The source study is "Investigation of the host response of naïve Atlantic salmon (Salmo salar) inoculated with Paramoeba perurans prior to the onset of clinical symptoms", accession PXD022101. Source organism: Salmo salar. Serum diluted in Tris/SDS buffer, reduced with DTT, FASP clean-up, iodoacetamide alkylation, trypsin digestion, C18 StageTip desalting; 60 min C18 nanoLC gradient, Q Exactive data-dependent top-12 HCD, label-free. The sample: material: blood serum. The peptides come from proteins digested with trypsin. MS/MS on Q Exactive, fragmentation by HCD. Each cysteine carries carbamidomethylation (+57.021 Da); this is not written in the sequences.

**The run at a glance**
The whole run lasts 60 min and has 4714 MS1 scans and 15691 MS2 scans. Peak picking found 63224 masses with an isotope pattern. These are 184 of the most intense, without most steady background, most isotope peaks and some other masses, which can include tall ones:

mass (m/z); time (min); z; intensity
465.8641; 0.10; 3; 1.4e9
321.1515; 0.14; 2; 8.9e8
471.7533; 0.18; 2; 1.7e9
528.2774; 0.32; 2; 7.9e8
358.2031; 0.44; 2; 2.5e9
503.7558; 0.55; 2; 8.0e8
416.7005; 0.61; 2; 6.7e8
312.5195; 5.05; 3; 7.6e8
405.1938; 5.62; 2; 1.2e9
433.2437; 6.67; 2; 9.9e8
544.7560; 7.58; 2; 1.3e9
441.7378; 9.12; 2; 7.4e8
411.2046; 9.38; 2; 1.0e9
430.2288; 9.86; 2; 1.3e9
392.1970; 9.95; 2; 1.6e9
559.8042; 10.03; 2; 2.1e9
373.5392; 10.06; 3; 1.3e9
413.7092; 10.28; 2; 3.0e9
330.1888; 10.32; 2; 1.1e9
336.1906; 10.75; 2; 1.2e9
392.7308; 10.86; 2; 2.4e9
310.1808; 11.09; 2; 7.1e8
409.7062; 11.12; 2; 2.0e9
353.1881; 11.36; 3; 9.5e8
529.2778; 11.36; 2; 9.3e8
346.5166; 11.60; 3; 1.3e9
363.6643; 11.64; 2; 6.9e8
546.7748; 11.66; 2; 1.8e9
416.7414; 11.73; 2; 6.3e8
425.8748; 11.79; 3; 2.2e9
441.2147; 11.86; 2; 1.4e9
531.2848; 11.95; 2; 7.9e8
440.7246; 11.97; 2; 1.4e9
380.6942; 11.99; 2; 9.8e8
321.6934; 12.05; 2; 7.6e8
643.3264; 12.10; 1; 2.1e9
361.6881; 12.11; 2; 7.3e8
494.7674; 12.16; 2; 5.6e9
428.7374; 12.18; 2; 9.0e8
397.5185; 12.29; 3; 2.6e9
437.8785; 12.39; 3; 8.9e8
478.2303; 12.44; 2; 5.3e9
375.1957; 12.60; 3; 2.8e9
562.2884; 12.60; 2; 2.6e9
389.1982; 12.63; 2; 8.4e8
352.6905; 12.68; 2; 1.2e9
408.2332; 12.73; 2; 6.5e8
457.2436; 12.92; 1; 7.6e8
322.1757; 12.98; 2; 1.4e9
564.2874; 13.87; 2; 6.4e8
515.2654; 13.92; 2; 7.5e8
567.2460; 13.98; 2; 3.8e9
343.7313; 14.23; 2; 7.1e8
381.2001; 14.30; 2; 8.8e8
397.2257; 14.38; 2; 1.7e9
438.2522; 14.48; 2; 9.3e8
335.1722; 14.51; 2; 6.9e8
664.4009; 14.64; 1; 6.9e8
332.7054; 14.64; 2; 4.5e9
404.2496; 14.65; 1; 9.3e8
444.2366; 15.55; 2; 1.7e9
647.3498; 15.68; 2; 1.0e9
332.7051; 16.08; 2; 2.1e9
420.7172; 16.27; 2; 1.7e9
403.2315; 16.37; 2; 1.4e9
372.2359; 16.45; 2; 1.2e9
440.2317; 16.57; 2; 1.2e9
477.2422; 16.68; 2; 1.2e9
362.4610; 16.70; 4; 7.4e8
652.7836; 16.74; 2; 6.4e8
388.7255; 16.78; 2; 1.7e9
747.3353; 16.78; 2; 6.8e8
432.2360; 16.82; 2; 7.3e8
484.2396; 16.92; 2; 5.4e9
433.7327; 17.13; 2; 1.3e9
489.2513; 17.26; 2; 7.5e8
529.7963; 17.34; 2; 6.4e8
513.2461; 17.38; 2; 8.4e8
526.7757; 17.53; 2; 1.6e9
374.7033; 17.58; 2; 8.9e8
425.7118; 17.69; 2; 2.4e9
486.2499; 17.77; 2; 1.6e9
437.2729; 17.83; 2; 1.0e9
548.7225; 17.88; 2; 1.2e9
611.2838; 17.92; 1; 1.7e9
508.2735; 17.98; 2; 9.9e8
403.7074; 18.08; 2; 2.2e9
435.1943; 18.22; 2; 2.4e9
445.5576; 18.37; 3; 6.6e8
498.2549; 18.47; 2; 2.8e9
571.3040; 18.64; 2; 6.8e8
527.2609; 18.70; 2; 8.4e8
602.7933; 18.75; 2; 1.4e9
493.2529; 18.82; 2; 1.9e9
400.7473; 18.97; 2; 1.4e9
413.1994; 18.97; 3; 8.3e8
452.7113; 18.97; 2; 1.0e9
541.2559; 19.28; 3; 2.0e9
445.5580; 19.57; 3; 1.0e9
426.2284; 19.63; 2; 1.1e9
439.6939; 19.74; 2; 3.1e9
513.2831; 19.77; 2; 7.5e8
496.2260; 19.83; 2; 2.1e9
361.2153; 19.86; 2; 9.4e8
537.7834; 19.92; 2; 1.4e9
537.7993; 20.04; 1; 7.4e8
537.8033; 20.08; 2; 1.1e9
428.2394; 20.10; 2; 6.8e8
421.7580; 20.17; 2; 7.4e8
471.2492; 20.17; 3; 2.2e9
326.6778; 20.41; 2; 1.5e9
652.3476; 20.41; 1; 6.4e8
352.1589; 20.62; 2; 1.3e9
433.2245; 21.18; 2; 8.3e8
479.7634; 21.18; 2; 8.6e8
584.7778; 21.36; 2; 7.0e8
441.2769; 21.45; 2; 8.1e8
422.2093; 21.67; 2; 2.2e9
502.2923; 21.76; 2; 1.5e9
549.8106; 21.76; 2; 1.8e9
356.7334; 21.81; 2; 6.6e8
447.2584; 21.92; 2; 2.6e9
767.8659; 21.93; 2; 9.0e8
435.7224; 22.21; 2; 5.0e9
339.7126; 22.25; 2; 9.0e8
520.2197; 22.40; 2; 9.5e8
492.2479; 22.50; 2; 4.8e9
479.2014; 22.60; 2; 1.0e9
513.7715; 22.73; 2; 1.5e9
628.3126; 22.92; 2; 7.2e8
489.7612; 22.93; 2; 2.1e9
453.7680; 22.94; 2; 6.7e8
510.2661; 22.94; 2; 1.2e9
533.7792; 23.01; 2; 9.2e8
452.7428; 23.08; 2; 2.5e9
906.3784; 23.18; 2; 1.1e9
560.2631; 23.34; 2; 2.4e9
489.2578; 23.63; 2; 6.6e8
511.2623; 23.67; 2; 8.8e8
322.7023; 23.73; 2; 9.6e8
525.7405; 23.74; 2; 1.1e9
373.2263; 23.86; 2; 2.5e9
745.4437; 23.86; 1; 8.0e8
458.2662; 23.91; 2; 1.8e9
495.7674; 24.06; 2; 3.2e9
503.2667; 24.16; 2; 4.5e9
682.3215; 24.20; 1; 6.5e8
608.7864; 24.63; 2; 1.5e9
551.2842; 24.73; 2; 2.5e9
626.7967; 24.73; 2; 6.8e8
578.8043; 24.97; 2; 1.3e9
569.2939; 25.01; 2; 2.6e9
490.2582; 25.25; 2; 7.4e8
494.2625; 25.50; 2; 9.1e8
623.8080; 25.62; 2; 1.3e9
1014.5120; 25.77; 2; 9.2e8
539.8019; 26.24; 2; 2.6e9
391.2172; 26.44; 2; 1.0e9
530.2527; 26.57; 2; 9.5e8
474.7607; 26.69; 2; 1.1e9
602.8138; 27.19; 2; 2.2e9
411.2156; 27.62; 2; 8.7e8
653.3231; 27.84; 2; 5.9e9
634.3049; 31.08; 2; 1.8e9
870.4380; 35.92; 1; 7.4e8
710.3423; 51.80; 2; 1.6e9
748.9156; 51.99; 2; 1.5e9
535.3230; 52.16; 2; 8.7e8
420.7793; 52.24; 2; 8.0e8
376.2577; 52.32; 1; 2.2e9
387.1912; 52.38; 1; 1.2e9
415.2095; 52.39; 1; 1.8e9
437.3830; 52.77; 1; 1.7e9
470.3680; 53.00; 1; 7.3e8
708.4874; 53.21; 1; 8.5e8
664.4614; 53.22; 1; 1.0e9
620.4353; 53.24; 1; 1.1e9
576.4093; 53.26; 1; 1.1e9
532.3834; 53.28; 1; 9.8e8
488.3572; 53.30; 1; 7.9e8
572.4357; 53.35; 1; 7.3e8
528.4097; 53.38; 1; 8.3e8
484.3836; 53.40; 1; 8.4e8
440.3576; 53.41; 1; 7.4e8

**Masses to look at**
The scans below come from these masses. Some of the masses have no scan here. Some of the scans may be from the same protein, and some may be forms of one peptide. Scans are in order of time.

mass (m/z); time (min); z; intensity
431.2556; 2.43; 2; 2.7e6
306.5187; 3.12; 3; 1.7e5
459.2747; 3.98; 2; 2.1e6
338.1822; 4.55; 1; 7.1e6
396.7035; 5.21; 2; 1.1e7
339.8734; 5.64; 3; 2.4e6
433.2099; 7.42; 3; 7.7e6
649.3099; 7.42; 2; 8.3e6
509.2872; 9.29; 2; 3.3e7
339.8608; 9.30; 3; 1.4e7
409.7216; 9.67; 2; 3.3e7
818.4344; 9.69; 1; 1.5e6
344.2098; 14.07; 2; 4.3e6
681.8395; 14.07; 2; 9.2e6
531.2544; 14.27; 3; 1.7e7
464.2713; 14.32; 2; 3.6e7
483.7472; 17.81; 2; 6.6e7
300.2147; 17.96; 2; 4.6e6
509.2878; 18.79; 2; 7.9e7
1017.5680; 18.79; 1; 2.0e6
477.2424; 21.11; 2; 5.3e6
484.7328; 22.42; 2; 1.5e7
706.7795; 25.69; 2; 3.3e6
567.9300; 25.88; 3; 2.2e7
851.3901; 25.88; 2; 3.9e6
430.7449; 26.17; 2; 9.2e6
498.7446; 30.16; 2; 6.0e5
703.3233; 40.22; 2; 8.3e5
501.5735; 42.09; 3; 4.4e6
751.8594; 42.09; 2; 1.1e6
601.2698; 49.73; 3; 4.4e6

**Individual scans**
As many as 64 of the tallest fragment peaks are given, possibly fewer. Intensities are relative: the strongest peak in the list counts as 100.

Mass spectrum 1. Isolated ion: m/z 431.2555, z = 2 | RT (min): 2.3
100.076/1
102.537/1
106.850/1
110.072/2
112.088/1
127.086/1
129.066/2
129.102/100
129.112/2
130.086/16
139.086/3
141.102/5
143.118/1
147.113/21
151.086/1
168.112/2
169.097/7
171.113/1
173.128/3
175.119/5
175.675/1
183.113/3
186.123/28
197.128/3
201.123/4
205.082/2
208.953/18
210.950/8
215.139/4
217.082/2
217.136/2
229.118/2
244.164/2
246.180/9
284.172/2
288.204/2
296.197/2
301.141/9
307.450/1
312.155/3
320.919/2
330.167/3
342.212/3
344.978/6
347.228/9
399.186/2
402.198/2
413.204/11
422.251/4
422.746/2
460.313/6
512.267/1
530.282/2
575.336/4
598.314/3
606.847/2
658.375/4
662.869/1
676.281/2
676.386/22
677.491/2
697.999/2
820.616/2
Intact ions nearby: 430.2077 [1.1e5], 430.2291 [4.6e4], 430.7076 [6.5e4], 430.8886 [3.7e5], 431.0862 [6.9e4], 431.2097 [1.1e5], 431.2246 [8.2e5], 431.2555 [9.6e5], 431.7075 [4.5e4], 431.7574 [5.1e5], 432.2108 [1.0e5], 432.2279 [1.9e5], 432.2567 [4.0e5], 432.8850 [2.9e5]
Peak assignments: y1-H2O (129.10) | b2 (186.12) | y6 (676.39) | y1 (147.11) | y1-NH3 (130.09) | y3 (347.23) | y2 (246.18) | b2-NH3 (169.10) | y4 (460.31) | y6-H2O (658.38) | parent-H2O++ (422.25) | y5 (575.34) | int. TDI (330.17) | b6-H2O (598.31) | int. TDI-H2O (312.16) | parent-NH3++ (422.75) | b4 (402.20) | b2-H2O (168.11)
Ranking: {"GKTDITVK": "99%"}
Protein: Apolipoprotein B-100 (apoba, A0A1S3SQ44)

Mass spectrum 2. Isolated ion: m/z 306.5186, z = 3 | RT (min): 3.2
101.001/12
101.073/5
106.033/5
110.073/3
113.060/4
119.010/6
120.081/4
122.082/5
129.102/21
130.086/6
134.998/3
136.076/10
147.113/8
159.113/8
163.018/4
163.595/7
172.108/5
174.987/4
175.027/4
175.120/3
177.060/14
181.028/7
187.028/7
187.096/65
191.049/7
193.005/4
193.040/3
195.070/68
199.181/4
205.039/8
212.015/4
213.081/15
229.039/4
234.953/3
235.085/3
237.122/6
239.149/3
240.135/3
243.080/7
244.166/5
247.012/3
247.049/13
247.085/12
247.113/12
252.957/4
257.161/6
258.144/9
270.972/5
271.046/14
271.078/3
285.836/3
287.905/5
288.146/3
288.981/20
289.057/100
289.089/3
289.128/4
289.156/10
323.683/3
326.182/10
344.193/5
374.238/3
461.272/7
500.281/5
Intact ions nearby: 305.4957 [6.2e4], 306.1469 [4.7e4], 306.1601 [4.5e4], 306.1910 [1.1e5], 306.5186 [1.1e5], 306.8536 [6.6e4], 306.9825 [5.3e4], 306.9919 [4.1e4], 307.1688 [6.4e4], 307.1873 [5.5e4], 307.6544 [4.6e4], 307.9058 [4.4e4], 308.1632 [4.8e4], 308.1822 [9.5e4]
Peak assignments: y1-H2O (129.10) | b4-H2O (326.18) | y2-NH3 (258.14) | y1 (147.11) | b4-H2O++ (163.60) | y4 (461.27) | y1-NH3 (130.09) | b3 (257.16) | b4 (344.19) | b3-H2O++ (120.08) | b3-H2O (239.15) | b3-NH3 (240.14) | y3 (374.24)
Ranking: {"KGASLSVQK": "90%"}
Protein: Apolipoprotein B-100 (apoba, A0A1S3SQ44)

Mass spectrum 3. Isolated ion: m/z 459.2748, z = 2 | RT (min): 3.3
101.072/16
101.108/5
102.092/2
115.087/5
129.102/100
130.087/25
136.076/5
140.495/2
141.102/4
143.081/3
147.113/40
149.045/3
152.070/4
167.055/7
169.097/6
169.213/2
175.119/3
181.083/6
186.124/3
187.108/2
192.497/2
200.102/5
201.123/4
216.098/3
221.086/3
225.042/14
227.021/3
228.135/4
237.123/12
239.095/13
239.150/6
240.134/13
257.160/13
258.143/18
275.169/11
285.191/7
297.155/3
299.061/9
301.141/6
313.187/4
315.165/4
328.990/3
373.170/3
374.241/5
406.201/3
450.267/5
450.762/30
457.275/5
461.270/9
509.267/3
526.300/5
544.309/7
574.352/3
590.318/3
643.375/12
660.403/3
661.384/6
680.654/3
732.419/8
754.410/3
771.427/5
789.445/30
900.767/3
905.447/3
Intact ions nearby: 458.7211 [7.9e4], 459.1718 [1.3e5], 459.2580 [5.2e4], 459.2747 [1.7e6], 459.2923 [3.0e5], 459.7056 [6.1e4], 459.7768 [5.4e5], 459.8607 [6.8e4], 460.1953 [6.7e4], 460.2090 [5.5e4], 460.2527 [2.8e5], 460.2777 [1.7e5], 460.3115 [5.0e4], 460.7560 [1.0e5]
The same neutral mass as scan 2, at another charge and at about the same time. Recurring here: scan 2's b3, y1, y3 and y4.
Peak assignments: y1-H2O (129.10) | y1 (147.11) | parent-NH3++ (450.76) | y8 (789.45) | y1-NH3 (130.09) | y2-NH3 (258.14) | imm(Q) (101.07) | b3-NH3 (240.13) | b3 (257.16) | b7 (643.38) | y2 (275.17) | y4 (461.27) | y7 (732.42) | b6 (544.31) | b3-H2O (239.15) | y6 (661.38) | b2-NH3 (169.10) | parent-H2O++ (450.27) | a1 (101.11) | b8 (771.43) | b6-H2O (526.30) | y3 (374.24) | b5 (457.28) | int. VQ (228.14) | int. SVQ (315.17) | b7-H2O++ (313.19) | int. SL (201.12) | int. SVQ-H2O (297.16) | y5 (574.35) | b8-NH3 (754.41) | b2 (186.12) | int. GAS (216.10) | int. SV (187.11)
Ranking: {"KGASLSVQK": "99%"}
Protein: Apolipoprotein B-100 (apoba, A0A1S3SQ44)

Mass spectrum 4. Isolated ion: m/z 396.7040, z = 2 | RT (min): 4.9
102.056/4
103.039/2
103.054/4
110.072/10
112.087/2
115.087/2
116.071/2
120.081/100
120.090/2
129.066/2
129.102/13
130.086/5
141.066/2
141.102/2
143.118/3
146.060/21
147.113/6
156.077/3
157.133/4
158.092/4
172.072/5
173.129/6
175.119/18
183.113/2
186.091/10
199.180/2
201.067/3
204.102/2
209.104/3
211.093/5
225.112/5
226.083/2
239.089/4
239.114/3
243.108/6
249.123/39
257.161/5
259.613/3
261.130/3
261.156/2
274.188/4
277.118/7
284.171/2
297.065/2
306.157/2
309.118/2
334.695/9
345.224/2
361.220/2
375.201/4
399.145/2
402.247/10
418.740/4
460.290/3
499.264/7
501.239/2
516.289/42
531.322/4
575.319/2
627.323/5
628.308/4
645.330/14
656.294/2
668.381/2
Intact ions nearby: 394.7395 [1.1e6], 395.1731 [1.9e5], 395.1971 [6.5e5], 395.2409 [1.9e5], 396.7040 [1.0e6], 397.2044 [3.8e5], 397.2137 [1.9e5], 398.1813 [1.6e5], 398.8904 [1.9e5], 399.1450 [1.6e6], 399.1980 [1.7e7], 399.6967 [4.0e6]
Peak assignments: imm(F) (120.08) | y5 (516.29) | a2 (249.12) | y1 (175.12) | y6 (645.33) | y4 (402.25) | y5-NH3 (499.26) | b2 (277.12) | int. NGA (243.11) | y6-H2O (627.32) | y2-NH3 (257.16) | int. NG (172.07) | y2 (274.19) | y1-NH3 (158.09) | y6-NH3 (628.31) | imm(E) (102.06) | int. GA (129.07) | y3 (345.22) | imm(R-NH3) (112.09)
Ranking: {"FENGAVR": "99%"}
Protein: Apolipoprotein B-100 (apoba, A0A1S3SQ44)

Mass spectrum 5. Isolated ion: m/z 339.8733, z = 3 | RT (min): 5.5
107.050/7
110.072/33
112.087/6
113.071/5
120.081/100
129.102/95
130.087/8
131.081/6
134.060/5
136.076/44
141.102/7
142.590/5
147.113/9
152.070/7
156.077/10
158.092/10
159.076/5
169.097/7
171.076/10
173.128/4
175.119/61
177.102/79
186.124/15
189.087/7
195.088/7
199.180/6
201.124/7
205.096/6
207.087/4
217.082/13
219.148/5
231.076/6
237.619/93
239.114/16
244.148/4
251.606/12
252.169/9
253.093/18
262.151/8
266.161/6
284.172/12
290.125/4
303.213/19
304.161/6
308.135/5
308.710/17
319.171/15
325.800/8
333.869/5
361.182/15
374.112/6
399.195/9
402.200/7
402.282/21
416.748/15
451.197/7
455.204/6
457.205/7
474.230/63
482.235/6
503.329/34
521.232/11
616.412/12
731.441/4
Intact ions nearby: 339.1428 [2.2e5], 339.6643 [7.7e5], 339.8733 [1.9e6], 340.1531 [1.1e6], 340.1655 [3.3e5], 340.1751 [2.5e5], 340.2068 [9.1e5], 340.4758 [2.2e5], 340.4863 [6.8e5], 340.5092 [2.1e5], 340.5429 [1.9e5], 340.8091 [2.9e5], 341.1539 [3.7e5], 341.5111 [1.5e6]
Against scan 1, the neutral mass is about 156.10 Da heavier. Recurring here: that scan's b2 and b4. Moved by the same mass: scan 1's y1 to 303.21 (y2 here), y2 to 402.28 (y3 here), y3 to 503.33 (y4 here), y4 to 616.41 (y5 here), y5 to 731.44 (y6 here).
Peak assignments: y1 (175.12) | y4 (503.33) | y3 (402.28) | y2 (303.21) | y5++ (308.71) | b2 (186.12) | y7++ (416.75) | y5 (616.41) | y1-NH3 (158.09) | y4++ (252.17) | b2-NH3 (169.10) | b4 (402.20) | imm(R-NH3) (112.09) | parent-H2O+++ (333.87) | y6 (731.44)
Ranking: {"GKTDITVKR": "99%"}
Protein: Apolipoprotein B-100 (apoba, A0A1S3SQ44)

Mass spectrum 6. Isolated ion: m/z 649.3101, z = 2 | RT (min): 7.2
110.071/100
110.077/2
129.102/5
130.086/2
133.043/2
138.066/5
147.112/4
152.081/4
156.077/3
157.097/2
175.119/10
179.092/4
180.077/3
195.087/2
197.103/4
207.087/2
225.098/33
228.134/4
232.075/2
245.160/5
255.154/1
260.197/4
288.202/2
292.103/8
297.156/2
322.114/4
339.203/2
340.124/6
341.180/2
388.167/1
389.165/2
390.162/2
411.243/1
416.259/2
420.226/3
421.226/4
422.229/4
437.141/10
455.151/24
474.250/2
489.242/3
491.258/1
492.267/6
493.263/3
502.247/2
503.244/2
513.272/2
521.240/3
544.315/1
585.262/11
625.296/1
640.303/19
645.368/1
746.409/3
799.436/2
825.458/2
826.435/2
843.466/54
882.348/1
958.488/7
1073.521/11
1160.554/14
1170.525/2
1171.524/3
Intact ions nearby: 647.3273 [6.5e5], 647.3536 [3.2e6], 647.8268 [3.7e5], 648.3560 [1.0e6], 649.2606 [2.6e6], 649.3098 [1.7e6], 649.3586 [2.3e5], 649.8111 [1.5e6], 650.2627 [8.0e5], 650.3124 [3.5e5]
Peak assignments: imm(H) (110.07) | y7 (843.47) | b2 (225.10) | b4 (455.15) | parent-H2O++ (640.30) | y10 (1160.55) | y9 (1073.52) | y1 (175.12) | b4-H2O (437.14) | y8 (958.49) | b3 (340.12) | a2 (197.10) | b3-H2O (322.11) | y6 (746.41) | y2 (288.20) | y3 (416.26) | y7-NH3 (826.44) | b2-H2O (207.09) | y7-H2O (825.46) | y5 (645.37) | y4 (544.32) | b8 (882.35)
Ranking: {"HSDDPTTQQIR": "99%"}
Protein: Apolipoprotein B-100 (apoba, A0A1S3SQ44)

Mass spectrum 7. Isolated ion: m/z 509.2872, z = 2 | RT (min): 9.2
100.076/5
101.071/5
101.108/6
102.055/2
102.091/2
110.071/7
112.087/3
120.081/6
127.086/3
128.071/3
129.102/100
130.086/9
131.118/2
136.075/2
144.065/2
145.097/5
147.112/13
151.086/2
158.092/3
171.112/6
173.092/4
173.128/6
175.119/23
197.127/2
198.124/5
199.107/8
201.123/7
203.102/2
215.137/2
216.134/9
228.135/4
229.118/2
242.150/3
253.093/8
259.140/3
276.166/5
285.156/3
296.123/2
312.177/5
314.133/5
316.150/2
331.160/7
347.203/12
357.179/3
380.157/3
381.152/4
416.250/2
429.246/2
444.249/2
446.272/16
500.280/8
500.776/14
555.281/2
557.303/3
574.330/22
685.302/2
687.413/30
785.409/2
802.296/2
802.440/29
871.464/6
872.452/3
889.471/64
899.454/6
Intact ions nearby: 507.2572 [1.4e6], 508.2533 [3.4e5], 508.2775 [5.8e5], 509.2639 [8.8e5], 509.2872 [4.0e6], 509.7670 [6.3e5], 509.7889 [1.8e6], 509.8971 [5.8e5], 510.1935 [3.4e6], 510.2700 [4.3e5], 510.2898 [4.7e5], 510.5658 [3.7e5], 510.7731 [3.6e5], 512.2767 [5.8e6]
Peak assignments: y8 (889.47) | y6 (687.41) | y7 (802.44) | y1 (175.12) | y5 (574.33) | y4 (446.27) | parent-NH3++ (500.78) | y3 (347.20) | b2 (216.13) | parent-H2O++ (500.28) | b2-NH3 (199.11) | b3 (331.16) | int. DL-CO (201.12) | a1 (101.11) | int. VA (171.11) | y8-H2O (871.46) | b3-NH3 (314.13) | y2 (276.17) | b2-H2O (198.12) | imm(Q) (101.07) | int. AT-CO (145.10) | int. AT (173.09) | int. QV (228.14) | int. LQ (242.15) | y2-NH3 (259.14) | y1-NH3 (158.09) | y8-NH3 (872.45) | y5-NH3 (557.30) | imm(R-NH3) (112.09) | a4 (416.25) | int. SDL (316.15) | int. DL (229.12) | b4 (444.25) | y4-NH3 (429.25) | y7-NH3 (785.41) | b5-NH3 (555.28)
Ranking: {"KSDLQVATR": "99%"}
Protein: Alpha-2-antiplasmin isoform X1 (LOC106612935, A0A1S3T0F6)

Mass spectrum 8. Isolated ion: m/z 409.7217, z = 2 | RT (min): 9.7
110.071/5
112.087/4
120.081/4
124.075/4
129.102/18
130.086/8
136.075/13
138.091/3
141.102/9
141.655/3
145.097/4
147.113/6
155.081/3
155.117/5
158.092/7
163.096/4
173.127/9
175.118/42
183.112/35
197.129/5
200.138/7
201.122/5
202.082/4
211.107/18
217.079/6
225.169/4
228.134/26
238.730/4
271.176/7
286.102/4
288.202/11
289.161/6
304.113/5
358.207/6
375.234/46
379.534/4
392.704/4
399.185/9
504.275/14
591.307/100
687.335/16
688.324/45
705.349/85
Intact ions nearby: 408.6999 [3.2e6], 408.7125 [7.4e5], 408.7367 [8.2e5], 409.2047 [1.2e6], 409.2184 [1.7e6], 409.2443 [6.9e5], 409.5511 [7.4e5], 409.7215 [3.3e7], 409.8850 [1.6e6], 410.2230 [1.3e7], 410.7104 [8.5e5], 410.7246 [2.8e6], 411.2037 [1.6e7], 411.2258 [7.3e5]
Peak assignments: y5 (591.31) | y6 (705.35) | y3 (375.23) | y6-NH3 (688.32) | y1 (175.12) | int. SL-H2O (183.11) | b2 (228.13) | b2-NH3 (211.11) | y6-H2O (687.34) | y4 (504.28) | y2 (288.20) | int. SL-CO (173.13) | y2-NH3 (271.18) | a2 (200.14) | y1-NH3 (158.09) | y3-NH3 (358.21) | int. SE (217.08) | int. SES (304.11) | int. SL (201.12) | int. NS (202.08) | int. SES-H2O (286.10) | imm(R-NH3) (112.09)
Ranking: {"INSESLR": "99%"}
Protein: Apolipoprotein B-100 (apoba, A0A1S3SQ44)

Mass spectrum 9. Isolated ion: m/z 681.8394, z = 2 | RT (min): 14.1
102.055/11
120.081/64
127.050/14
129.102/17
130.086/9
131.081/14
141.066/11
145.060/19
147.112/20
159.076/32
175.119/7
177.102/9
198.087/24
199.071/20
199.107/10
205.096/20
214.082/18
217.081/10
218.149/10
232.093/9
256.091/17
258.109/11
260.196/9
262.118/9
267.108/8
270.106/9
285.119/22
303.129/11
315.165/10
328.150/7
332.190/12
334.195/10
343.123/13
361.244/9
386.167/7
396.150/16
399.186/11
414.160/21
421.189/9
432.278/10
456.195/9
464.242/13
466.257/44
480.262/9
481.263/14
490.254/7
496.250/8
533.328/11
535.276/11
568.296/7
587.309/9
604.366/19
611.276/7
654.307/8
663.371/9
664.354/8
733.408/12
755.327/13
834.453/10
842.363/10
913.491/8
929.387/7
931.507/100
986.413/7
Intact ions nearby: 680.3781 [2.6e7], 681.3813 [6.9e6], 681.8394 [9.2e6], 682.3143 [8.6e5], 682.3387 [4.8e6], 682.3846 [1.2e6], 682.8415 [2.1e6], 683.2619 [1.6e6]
Peak assignments: y9 (931.51) | y9++ (466.26) | b2 (159.08) | b3-H2O (198.09) | b4-H2O (285.12) | b5-H2O (414.16) | y1 (147.11) | int. SE-H2O (199.07) | y6 (604.37) | int. SG (145.06) | int. SGS-H2O (214.08) | y1-H2O (129.10) | a2 (131.08) | int. SG-H2O (127.05) | y7 (733.41) | b4 (303.13) | b2-H2O (141.07) | y5 (533.33) | imm(E) (102.06) | int. PTEA (399.19) | y8 (834.45) | int. SE (217.08) | int. PT (199.11) | y4 (432.28) | y2 (260.20) | y1-NH3 (130.09) | int. SGS (232.09) | y3 (361.24) | y9-H2O (913.49) | int. EPT (328.15)
Ranking: {"ASGSEPTEATATLK": "99%"}
Protein: Apolipoprotein B-100 (apoba, A0A1S3SQ44)

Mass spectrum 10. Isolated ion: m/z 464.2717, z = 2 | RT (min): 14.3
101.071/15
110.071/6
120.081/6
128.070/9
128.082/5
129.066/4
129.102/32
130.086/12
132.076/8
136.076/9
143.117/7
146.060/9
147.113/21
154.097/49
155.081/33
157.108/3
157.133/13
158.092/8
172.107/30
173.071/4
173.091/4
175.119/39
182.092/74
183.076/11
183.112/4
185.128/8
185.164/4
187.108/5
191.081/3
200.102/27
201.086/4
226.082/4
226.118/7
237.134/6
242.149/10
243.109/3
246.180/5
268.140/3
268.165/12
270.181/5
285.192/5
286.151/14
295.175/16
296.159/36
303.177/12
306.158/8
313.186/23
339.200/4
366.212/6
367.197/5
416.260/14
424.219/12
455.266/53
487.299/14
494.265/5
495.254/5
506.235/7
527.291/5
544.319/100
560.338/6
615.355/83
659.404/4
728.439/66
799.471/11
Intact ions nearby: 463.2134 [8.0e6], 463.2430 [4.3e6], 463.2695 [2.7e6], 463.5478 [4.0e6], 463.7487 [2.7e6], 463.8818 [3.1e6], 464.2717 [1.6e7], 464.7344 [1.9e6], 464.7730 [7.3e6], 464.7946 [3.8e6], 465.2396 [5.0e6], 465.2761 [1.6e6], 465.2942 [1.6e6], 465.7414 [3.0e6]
Peak assignments: y5 (544.32) | y6 (615.36) | b2-H2O (182.09) | y7 (728.44) | parent-H2O++ (455.27) | y1 (175.12) | b3-NH3 (296.16) | a2 (172.11) | b2 (200.10) | b3 (313.19) | b3-H2O (295.18) | a1 (101.07) | y3 (416.26) | y2-NH3 (286.15) | y4 (487.30) | int. AL-CO (157.13) | y2 (303.18) | b5-NH3 (424.22) | b2-NH3 (183.08) | y8 (799.47) | int. IQ (242.15) | y1-NH3 (158.09) | int. AL (185.13) | b4-H2O (366.21) | y5-NH3 (527.29) | b6-H2O (494.27) | b4-NH3 (367.20) | b6-NH3 (495.25) | a3 (285.19) | int. AG (129.07) | y1-H2O (157.11)
Ranking: {"QALAGAIQR": "99%"}
Protein: Alpha-2-antiplasmin isoform X1 (LOC106612935, A0A1S3T0F6)

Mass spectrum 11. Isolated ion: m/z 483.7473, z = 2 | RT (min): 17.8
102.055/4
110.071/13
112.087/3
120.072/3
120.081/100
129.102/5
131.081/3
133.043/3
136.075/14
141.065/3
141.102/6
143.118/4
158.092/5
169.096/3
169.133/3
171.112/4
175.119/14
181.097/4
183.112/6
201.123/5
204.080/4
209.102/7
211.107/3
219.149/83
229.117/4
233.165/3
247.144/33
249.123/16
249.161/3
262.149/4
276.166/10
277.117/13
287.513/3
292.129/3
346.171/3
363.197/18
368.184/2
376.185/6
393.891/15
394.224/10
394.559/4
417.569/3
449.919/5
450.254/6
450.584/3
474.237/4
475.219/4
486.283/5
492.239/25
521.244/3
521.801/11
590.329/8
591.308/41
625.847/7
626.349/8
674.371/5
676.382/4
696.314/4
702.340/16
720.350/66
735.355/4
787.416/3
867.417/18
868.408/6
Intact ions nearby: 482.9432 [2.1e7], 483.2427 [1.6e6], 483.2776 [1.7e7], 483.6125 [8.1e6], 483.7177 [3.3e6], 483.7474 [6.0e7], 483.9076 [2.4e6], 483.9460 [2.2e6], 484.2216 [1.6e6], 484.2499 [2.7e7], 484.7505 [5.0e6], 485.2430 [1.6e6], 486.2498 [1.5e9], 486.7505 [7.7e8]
Peak assignments: imm(F) (120.08) | a2 (219.15) | y6 (720.35) | y5 (591.31) | b2 (247.14) | y4 (492.24) | y3 (363.20) | y7 (867.42) | int. FE-CO (249.12) | y6-H2O (702.34) | y1 (175.12) | int. FE (277.12) | b3 (376.19) | y1-NH3 (158.09) | int. EV-CO (201.12) | int. EV (229.12) | y2 (262.15) | imm(E) (102.06) | int. EV-H2O (211.11) | imm(R-NH3) (112.09) | y3-NH3 (346.17)
Ranking: {"VFEVETSR": "99%"}
Protein: Apolipoprotein B-100 (apoba, A0A1S3SQ44)

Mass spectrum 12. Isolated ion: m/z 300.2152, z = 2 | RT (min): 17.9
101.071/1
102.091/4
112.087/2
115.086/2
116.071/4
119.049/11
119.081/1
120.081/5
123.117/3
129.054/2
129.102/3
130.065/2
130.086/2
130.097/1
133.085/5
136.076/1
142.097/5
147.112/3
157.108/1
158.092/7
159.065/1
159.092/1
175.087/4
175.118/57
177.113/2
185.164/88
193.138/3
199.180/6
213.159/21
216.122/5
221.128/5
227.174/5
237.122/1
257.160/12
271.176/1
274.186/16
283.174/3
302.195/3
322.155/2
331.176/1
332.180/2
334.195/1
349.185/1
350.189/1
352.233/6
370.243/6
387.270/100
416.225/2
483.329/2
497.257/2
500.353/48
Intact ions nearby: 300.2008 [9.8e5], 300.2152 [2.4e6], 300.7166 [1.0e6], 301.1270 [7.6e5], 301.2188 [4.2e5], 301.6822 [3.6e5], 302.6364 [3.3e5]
Peak assignments: no assignments
Ranking: not identified

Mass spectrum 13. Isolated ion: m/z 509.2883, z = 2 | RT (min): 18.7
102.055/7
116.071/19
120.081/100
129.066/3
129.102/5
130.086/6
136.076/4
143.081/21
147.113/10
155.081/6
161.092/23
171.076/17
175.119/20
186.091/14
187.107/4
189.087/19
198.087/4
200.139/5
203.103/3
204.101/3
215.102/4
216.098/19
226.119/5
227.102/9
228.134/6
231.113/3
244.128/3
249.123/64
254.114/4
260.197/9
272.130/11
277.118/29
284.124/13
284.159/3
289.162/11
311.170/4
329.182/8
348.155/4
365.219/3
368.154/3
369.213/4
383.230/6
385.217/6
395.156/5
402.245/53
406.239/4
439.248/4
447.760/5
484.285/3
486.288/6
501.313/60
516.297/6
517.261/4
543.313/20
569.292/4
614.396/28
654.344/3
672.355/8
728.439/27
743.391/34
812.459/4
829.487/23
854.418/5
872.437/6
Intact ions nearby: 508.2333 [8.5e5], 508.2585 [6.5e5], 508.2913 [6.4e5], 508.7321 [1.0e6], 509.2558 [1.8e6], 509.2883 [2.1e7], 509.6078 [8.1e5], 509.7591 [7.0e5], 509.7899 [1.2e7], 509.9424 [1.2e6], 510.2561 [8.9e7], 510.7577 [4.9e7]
Peak assignments: y4 (501.31) | y3 (402.25) | y5 (614.40) | y6 (728.44) | a2 (161.09) | y7 (829.49) | y1 (175.12) | b2 (189.09) | b2-H2O (171.08) | y2 (289.16) | int. TNL (329.18) | y3-NH3 (385.22) | b5 (517.26) | int. TNL-H2O (311.17) | y7-NH3 (812.46) | y7-H2O++ (406.24) | y4-NH3 (484.29)
Ranking: {"STTNLVLNR": "99%"}
Protein: Apolipoprotein B-100 (apoba, A0A1S3SQ44)
Likely interfering peptide: FEAEGPEIK, charge 2, m/z 510.26; its peaks: y1 (147.11) | y2 (260.20) | b2 (277.12) | b3 (348.16) | y4 (486.29) | y5 (543.31) | y6 (672.36) | y7 (743.39) | y8 (872.44)

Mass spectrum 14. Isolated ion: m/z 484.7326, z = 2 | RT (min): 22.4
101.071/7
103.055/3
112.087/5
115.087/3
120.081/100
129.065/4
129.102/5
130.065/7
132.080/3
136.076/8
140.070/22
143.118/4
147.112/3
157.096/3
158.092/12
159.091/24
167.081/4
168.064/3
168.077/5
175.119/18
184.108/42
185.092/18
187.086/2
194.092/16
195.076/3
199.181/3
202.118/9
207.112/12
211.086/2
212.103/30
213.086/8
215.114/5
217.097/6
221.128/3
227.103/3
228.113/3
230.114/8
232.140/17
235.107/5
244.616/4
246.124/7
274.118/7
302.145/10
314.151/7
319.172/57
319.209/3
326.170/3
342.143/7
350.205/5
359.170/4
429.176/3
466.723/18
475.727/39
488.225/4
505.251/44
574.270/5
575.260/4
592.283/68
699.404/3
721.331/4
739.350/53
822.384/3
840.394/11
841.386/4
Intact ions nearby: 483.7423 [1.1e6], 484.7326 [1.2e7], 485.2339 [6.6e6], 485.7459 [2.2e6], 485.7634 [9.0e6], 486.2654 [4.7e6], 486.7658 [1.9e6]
Peak assignments: imm(F) (120.08) | y5 (592.28) | y3 (319.17) | y6 (739.35) | y4 (505.25) | parent-H2O++ (475.73) | b2-H2O (212.10) | imm(W) (159.09) | y1 (175.12) | y2 (232.14) | int. FS-CO (207.11) | y1-NH3 (158.09) | y7 (840.39) | y3-NH3 (302.15) | a2 (202.12) | b2 (230.11) | b2-NH3 (213.09) | a1 (101.07) | int. SW (274.12) | int. SW-CO (246.12) | int. FS-H2O (217.10) | int. FS (235.11) | y5-H2O (574.27) | imm(R-NH3) (112.09) | y2-NH3 (215.11) | y5-NH3 (575.26) | b3-H2O (359.17) | y4-NH3++ (244.62) | y4-NH3 (488.23) | y7-H2O (822.38)
Ranking: {"QTFSWSGR": "99%"}
Protein: Apolipoprotein B-100 (apoba, A0A1S3SQ44)

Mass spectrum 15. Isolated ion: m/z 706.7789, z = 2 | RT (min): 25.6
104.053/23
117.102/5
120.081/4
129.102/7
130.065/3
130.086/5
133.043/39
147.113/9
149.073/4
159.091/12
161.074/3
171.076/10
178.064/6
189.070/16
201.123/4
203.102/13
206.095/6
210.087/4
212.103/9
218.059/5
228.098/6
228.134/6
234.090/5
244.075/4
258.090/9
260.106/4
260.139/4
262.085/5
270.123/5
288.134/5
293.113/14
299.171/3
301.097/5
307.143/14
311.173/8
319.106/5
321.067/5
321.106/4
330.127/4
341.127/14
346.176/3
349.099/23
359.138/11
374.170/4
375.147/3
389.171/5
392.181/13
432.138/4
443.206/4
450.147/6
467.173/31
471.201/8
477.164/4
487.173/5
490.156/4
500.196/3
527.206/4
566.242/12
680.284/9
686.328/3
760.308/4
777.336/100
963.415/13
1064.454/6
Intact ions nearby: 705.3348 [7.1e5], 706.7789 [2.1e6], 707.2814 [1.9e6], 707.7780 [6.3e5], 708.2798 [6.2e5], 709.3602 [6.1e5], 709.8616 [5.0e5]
Peak assignments: y6 (777.34) | imm(C(cam)) (133.04) | y3 (467.17) | imm(M) (104.05) | b3 (349.10) | b2 (189.07) | y2 (307.14) | y7 (963.42) | imm(W) (159.09) | y4 (566.24) | int. PN (212.10) | y5 (680.28) | y1 (147.11) | int. PNVC (471.20) | int. PNV (311.17) | y1-H2O (129.10) | y8 (1064.45) | b4 (450.15) | y1-NH3 (130.09) | y6++ (389.17) | int. GC (218.06) | int. CT-CO (234.09) | int. GCT (319.11) | int. CC (321.07) | int. CT (262.09) | int. GCT-H2O (301.10) | int. TW (288.13) | int. TW-H2O (270.12) | b4-H2O (432.14) | int. CT-H2O (244.08) | a3 (321.11) | y6-NH3 (760.31) | int. VC (260.11) | int. TW-CO (260.14) | a2 (161.07)
Ranking: {"MGCTWPNVCCK": "99%"}
Protein: Beta-defensin-3 (DEFB3, A0A6H0YC07)

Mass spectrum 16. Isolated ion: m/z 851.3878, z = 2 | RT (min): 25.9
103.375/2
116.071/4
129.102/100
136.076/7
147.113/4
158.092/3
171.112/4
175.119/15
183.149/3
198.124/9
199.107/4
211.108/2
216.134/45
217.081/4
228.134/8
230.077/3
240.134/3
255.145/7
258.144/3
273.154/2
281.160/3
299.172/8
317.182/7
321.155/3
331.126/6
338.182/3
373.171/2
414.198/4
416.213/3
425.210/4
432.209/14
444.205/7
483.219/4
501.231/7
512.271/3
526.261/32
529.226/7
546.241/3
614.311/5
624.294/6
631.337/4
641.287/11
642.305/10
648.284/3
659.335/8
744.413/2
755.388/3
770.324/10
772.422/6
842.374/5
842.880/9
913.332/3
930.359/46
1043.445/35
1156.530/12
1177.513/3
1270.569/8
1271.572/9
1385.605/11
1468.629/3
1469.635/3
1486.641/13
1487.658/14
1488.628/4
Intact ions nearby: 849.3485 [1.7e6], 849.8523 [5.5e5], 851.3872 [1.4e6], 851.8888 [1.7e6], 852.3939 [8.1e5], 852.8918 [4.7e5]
Peak assignments: y7 (930.36) | b2 (216.13) | y8 (1043.45) | y4 (526.26) | y1 (175.12) | b4 (432.21) | y12 (1486.64) | y9 (1156.53) | y11 (1385.61) | y5 (641.29) | y6 (770.32) | b6-NH3 (642.31) | b2-H2O (198.12) | y10 M+1 (1271.57) | parent-NH3++ (842.88) | y10 (1270.57) | int. NL (228.13) | b3-H2O (299.17) | b6 (659.34) | b5-NH3 (529.23) | int. TDNL (444.21) | b3 (317.18) | imm(Y) (136.08) | int. TDN (331.13) | b7 (772.42) | parent-H2O++ (842.37) | a6 (631.34) | b2-NH3 (199.11) | int. TD (217.08) | b4-H2O (414.20) | y3 (425.21) | y2-NH3 (321.16) | y12-NH3 (1469.64) | b7-NH3 (755.39) | y1-NH3 (158.09) | y2 (338.18) | int. DN (230.08) | y7-NH3 (913.33) | y12-H2O (1468.63)
Ranking: {"SKTDNLICEDTSYR": "99%"}
Protein: Apolipoprotein B-100 (apoba, A0A1S3SQ44)

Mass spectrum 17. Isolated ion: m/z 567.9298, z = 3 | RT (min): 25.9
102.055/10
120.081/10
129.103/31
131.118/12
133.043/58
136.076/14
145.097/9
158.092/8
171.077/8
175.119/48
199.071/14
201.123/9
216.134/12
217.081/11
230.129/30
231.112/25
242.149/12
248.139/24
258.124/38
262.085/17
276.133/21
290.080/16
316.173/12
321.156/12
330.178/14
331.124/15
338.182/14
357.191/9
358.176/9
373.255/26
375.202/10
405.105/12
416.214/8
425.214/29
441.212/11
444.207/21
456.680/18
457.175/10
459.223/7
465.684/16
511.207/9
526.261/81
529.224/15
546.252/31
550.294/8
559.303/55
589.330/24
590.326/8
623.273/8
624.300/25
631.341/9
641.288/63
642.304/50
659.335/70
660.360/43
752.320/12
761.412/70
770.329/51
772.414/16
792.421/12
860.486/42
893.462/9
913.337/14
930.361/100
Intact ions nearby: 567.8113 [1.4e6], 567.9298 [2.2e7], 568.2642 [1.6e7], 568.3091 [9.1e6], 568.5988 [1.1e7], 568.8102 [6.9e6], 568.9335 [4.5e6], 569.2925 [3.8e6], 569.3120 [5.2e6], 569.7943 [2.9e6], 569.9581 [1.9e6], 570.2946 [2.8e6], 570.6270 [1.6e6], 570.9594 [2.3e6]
Same neutral mass as scan 16, at another charge and at about the same time. Shared peaks include scan 16's b7, y1, y2, y3, y4, y5, y6 and y7.
Peak assignments: y7 (930.36) | y4 (526.26) | b6 (659.34) | y5 (641.29) | imm(C(cam)) (133.04) | y6 (770.33) | b6-NH3 (642.30) | y1 (175.12) | b5 (546.25) | y3 (425.21) | int. TDNL (444.21) | y7-H2O++ (456.68) | int. CE-CO (262.09) | b7 (772.41) | y7++ (465.68) | int. CE (290.08) | b5-NH3 (529.22) | int. TDN (331.12) | y7-NH3 (913.34) | int. TD-H2O (199.07) | y2 (338.18) | imm(Y) (136.08) | y6-H2O (752.32) | b2 (216.13) | int. CED (405.11) | y2-NH3 (321.16) | int. TD (217.08) | imm(E) (102.06) | y7-NH3++ (457.18) | a6 (631.34) | y1-NH3 (158.09) | y5-H2O (623.27)
Ranking: {"SKTDNLICEDTSYR": "99%"}
Protein: Apolipoprotein B-100 (apoba, A0A1S3SQ44)

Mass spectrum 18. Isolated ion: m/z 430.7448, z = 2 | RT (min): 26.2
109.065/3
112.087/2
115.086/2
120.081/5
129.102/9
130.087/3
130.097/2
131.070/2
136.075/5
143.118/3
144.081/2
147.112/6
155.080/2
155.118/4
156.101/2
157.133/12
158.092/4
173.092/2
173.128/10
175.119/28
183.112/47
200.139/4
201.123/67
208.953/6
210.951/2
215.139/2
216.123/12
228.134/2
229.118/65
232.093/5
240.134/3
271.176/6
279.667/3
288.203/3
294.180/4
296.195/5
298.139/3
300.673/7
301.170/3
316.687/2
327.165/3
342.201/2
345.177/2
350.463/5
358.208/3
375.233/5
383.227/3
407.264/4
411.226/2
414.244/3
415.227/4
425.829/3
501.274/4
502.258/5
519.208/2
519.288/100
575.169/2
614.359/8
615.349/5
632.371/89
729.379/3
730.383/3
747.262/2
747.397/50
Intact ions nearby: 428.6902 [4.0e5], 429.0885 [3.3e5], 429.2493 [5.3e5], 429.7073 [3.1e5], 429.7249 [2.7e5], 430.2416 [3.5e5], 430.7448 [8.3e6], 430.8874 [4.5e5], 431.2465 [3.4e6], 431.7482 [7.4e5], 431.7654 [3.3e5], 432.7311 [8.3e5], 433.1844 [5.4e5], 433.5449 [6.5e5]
Peak assignments: y5 (519.29) | y6 (632.37) | a2 (201.12) | b2 (229.12) | y7 (747.40) | y1 (175.12) | y6-H2O (614.36) | y2-NH3 (271.18) | y6-NH3 (615.35) | y3 (375.23) | int. SGS (232.09) | y5-NH3 (502.26) | y5-H2O (501.27) | y4-NH3 (415.23) | y1-NH3 (158.09) | y3-NH3 (358.21) | y2 (288.20) | y4-H2O (414.24) | b3 (342.20) | b4-H2O (411.23) | y6++ (316.69) | int. LSGS (345.18) | imm(R-NH3) (112.09)
Ranking: {"LDLSGSLR": "99%"}
Protein: Apolipoprotein B-100 (apoba, A0A1S3SQ44)

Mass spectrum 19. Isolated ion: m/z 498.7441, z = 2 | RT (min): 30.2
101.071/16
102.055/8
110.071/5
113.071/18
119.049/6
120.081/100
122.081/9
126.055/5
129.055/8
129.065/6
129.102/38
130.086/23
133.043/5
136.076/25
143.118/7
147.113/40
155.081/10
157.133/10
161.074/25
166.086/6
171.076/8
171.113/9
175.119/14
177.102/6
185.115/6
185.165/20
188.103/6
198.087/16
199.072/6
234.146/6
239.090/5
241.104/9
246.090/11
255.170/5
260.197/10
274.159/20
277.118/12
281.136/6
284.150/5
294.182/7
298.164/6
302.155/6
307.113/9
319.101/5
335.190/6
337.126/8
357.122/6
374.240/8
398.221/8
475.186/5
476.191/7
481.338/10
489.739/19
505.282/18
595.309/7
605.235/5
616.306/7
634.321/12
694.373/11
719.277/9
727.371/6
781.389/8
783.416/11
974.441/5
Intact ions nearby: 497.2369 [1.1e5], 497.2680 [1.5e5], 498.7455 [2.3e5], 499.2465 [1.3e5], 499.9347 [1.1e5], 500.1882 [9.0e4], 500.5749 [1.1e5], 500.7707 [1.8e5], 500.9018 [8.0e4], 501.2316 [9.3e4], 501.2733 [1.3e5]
Peak assignments: imm(F) (120.08) | y1 (147.11) | y1-H2O (129.10) | y1-NH3 (130.09) | parent-H2O++ (489.74) | y4 (505.28) | a1 (101.07) | b2-H2O (198.09) | y5 (634.32) | int. FE (277.12) | int. MN (246.09) | y2 (260.20) | b6-H2O (719.28) | imm(E) (102.06) | y6 (781.39) | y3 (374.24) | y5-H2O (616.31) | b2-NH3 (199.07) | a2 (188.10) | b4-NH3 (475.19) | b5-H2O (605.24)
Ranking: {"QSFEMNLK": "99%"}
Protein: Apolipoprotein B-100 (apoba, A0A1S3SQ44)

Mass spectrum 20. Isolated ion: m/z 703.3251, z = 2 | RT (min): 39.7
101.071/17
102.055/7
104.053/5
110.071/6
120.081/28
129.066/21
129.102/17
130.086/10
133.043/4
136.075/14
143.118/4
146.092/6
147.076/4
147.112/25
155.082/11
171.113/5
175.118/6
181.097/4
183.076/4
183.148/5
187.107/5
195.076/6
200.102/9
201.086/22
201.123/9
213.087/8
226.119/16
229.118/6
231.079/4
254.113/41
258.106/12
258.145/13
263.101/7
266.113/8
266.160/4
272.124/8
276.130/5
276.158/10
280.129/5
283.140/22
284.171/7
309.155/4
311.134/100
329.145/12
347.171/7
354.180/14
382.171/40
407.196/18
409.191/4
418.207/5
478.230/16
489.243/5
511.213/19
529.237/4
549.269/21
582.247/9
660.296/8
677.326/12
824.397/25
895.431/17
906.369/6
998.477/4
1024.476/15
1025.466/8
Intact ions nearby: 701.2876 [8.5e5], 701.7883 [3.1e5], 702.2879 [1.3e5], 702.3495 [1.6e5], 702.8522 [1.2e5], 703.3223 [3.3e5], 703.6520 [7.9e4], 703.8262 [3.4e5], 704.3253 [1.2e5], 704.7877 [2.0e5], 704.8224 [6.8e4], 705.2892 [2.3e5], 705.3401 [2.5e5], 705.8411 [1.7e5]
Peak assignments: b4 (311.13) | b3 (254.11) | b5 (382.17) | imm(F) (120.08) | y1 (147.11) | y7 (824.40) | int. AE (201.09) | a4 (283.14) | int. AG (129.07) | y5 (549.27) | b6 (511.21) | y3 (407.20) | y1-H2O (129.10) | y8 (895.43) | imm(Q) (101.07) | a3 (226.12) | y4 (478.23) | y9 (1024.48) | y2-H2O (258.15) | int. GAE (258.11) | int. AGAE (329.15) | y6 (677.33) | a2 (155.08) | y2 (276.16) | y1-NH3 (130.09) | int. QA (200.10) | b7 (582.25) | y6-NH3 (660.30) | int. AEA (272.12) | int. AFQ (347.17) | imm(E) (102.06) | imm(M) (104.05) | int. AFQA (418.21) | b2 (183.08)
Ranking: {"[-17.0265]-QAAGAEAFQAAMEK": "99%"}
Protein: Apolipoprotein B-100 (apoba, A0A1S3SQ44)

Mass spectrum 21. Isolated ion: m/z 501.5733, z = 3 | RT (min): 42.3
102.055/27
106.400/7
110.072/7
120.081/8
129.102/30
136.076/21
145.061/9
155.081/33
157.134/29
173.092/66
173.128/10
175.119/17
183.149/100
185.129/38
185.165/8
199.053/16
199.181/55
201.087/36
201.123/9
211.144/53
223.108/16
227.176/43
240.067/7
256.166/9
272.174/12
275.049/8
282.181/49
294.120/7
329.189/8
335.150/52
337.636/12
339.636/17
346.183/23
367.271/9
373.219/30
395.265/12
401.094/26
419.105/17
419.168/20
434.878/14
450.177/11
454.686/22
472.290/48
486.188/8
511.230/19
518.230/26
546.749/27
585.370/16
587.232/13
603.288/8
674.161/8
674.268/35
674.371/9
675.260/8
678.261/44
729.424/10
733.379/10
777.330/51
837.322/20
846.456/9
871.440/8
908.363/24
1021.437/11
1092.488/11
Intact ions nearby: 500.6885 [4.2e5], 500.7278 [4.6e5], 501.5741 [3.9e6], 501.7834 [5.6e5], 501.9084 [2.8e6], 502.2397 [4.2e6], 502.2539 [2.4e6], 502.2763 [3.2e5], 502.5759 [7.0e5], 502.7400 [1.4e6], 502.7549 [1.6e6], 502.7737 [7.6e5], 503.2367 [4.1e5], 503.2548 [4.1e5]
Peak assignments: a2 (173.09) | y2 (335.15) | int. PLA (282.18) | b2 (201.09) | y5 (674.27) | imm(E) (102.06) | y9++ (546.75) | y7 (908.36) | y7++ (454.69) | imm(Y) (136.08) | y6 (837.32) | y6++ (419.17) | y8++ (511.23) | y1 (175.12) | y11+++ (434.88) | y4 (587.23) | int. PLAL (395.27) | y5++ (337.64) | y8 (1021.44) | y9 (1092.49) | y3 (450.18) | int. ALA (256.17) | y10++ (603.29) | imm(H) (110.07) | y4++ (294.12)
Ranking: {"AEPLALAYSHDCR": "99%"}
Protein: Apolipoprotein B-100 (apoba, A0A1S3SQ44)

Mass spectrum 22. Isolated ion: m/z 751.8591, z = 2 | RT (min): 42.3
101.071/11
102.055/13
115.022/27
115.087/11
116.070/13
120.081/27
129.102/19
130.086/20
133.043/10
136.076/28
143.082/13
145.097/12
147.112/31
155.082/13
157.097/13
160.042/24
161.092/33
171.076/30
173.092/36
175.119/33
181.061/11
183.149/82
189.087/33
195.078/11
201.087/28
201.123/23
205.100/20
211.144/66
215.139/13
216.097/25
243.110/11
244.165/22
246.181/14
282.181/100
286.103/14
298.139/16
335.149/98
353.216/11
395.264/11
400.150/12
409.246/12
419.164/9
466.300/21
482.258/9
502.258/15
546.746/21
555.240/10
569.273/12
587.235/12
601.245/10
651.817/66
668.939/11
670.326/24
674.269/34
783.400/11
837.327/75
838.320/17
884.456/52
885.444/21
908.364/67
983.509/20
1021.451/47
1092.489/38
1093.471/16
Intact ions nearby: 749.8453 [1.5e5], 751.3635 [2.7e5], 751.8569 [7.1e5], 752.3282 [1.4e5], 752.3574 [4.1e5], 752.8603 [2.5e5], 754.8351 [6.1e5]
Same neutral mass as scan 21, at another charge and at about the same time. Recurring here: scan 21's y4, y5, y6, y6++, y7, y8, y9 and y9++.
Peak assignments: int. PLA (282.18) | y2 (335.15) | y6 (837.33) | y7 (908.36) | y11++ (651.82) | y8 (1021.45) | y9 (1092.49) | a2 (173.09) | y5 (674.27) | y1 (175.12) | b2 (201.09) | imm(Y) (136.08) | int. PLALA (466.30) | y9++ (546.75) | b3 (298.14) | imm(E) (102.06) | y4 (587.24) | int. PLAL (395.26) | imm(C(cam)) (133.04) | y6++ (419.16) | b5 (482.26)
Ranking: {"AEPLALAYSHDCR": "99%"}
Protein: Apolipoprotein B-100 (apoba, A0A1S3SQ44)

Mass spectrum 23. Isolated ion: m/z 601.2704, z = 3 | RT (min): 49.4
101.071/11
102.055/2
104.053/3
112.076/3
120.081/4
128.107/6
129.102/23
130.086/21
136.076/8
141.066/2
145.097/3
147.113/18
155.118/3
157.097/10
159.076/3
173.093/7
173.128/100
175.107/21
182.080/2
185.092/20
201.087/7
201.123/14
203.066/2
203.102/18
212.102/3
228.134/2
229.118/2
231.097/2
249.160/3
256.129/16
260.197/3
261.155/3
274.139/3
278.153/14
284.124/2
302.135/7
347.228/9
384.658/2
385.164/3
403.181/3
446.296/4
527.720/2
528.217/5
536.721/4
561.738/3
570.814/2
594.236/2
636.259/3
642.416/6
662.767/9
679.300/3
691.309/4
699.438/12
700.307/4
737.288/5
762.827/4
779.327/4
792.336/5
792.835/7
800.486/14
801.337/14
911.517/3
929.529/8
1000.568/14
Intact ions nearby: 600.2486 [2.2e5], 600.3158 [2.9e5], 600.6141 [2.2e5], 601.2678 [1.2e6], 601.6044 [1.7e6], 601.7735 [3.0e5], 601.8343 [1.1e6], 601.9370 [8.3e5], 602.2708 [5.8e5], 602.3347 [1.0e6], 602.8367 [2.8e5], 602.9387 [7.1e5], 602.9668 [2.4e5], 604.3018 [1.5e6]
Peak assignments: no assignments
Ranking: no reliable match

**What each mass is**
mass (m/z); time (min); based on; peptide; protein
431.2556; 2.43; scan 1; GKTDITVK; apoba
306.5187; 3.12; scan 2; KGASLSVQK; apoba
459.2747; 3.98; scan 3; KGASLSVQK; apoba
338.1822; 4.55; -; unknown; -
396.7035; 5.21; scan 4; FENGAVR; apoba
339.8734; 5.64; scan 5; GKTDITVKR; apoba
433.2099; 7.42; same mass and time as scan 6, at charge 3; HSDDPTTQQIR; apoba
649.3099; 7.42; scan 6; HSDDPTTQQIR; apoba
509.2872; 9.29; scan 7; KSDLQVATR; Alpha-2-antiplasmin isoform X1 (A0A1S3T0F6)
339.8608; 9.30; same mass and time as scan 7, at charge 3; KSDLQVATR; Alpha-2-antiplasmin isoform X1 (A0A1S3T0F6)
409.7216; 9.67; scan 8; INSESLR; apoba
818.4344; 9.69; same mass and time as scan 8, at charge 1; INSESLR; apoba
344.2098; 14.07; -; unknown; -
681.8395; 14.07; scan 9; ASGSEPTEATATLK; apoba
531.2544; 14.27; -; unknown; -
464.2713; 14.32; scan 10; QALAGAIQR; Alpha-2-antiplasmin isoform X1 (A0A1S3T0F6)
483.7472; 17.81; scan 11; VFEVETSR; apoba
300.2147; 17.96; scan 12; unknown; -
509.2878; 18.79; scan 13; STTNLVLNR; apoba
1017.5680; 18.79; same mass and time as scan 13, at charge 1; STTNLVLNR; apoba
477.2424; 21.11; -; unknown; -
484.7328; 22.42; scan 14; QTFSWSGR; apoba
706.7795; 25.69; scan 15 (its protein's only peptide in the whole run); MGCTWPNVCCK; DEFB3 (rests on one peptide)
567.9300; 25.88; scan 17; SKTDNLICEDTSYR; apoba
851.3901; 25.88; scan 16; SKTDNLICEDTSYR; apoba
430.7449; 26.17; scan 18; LDLSGSLR; apoba
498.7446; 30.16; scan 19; QSFEMNLK; apoba
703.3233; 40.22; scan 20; [-17.0265]-QAAGAEAFQAAMEK; apoba
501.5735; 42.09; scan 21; AEPLALAYSHDCR; apoba
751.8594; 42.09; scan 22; AEPLALAYSHDCR; apoba
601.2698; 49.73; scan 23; unknown; -

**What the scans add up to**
- Scans 1, 2, 3, 4, 5, 6, 8, 9, 11, 13, 14, 16, 17, 18, 19, 20, 21 and 22: 15 peptides of Apolipoprotein B-100 (apoba, A0A1S3SQ44). These scans cover residues 107-120, 285-292, 504-512, 589-599, 1021-1034, 1686-1694, 1729-1742, 1782-1789, 1847-1853, 1897-1909, 3099-3106, 3429-3437, 3569-3576 and 3903-3909 of its 4369 residues.
- Scans 7 and 10: 2 peptides of Alpha-2-antiplasmin isoform X1 (LOC106612935, A0A1S3T0F6). These scans cover residues 137-145 and 214-222 of its 536 residues.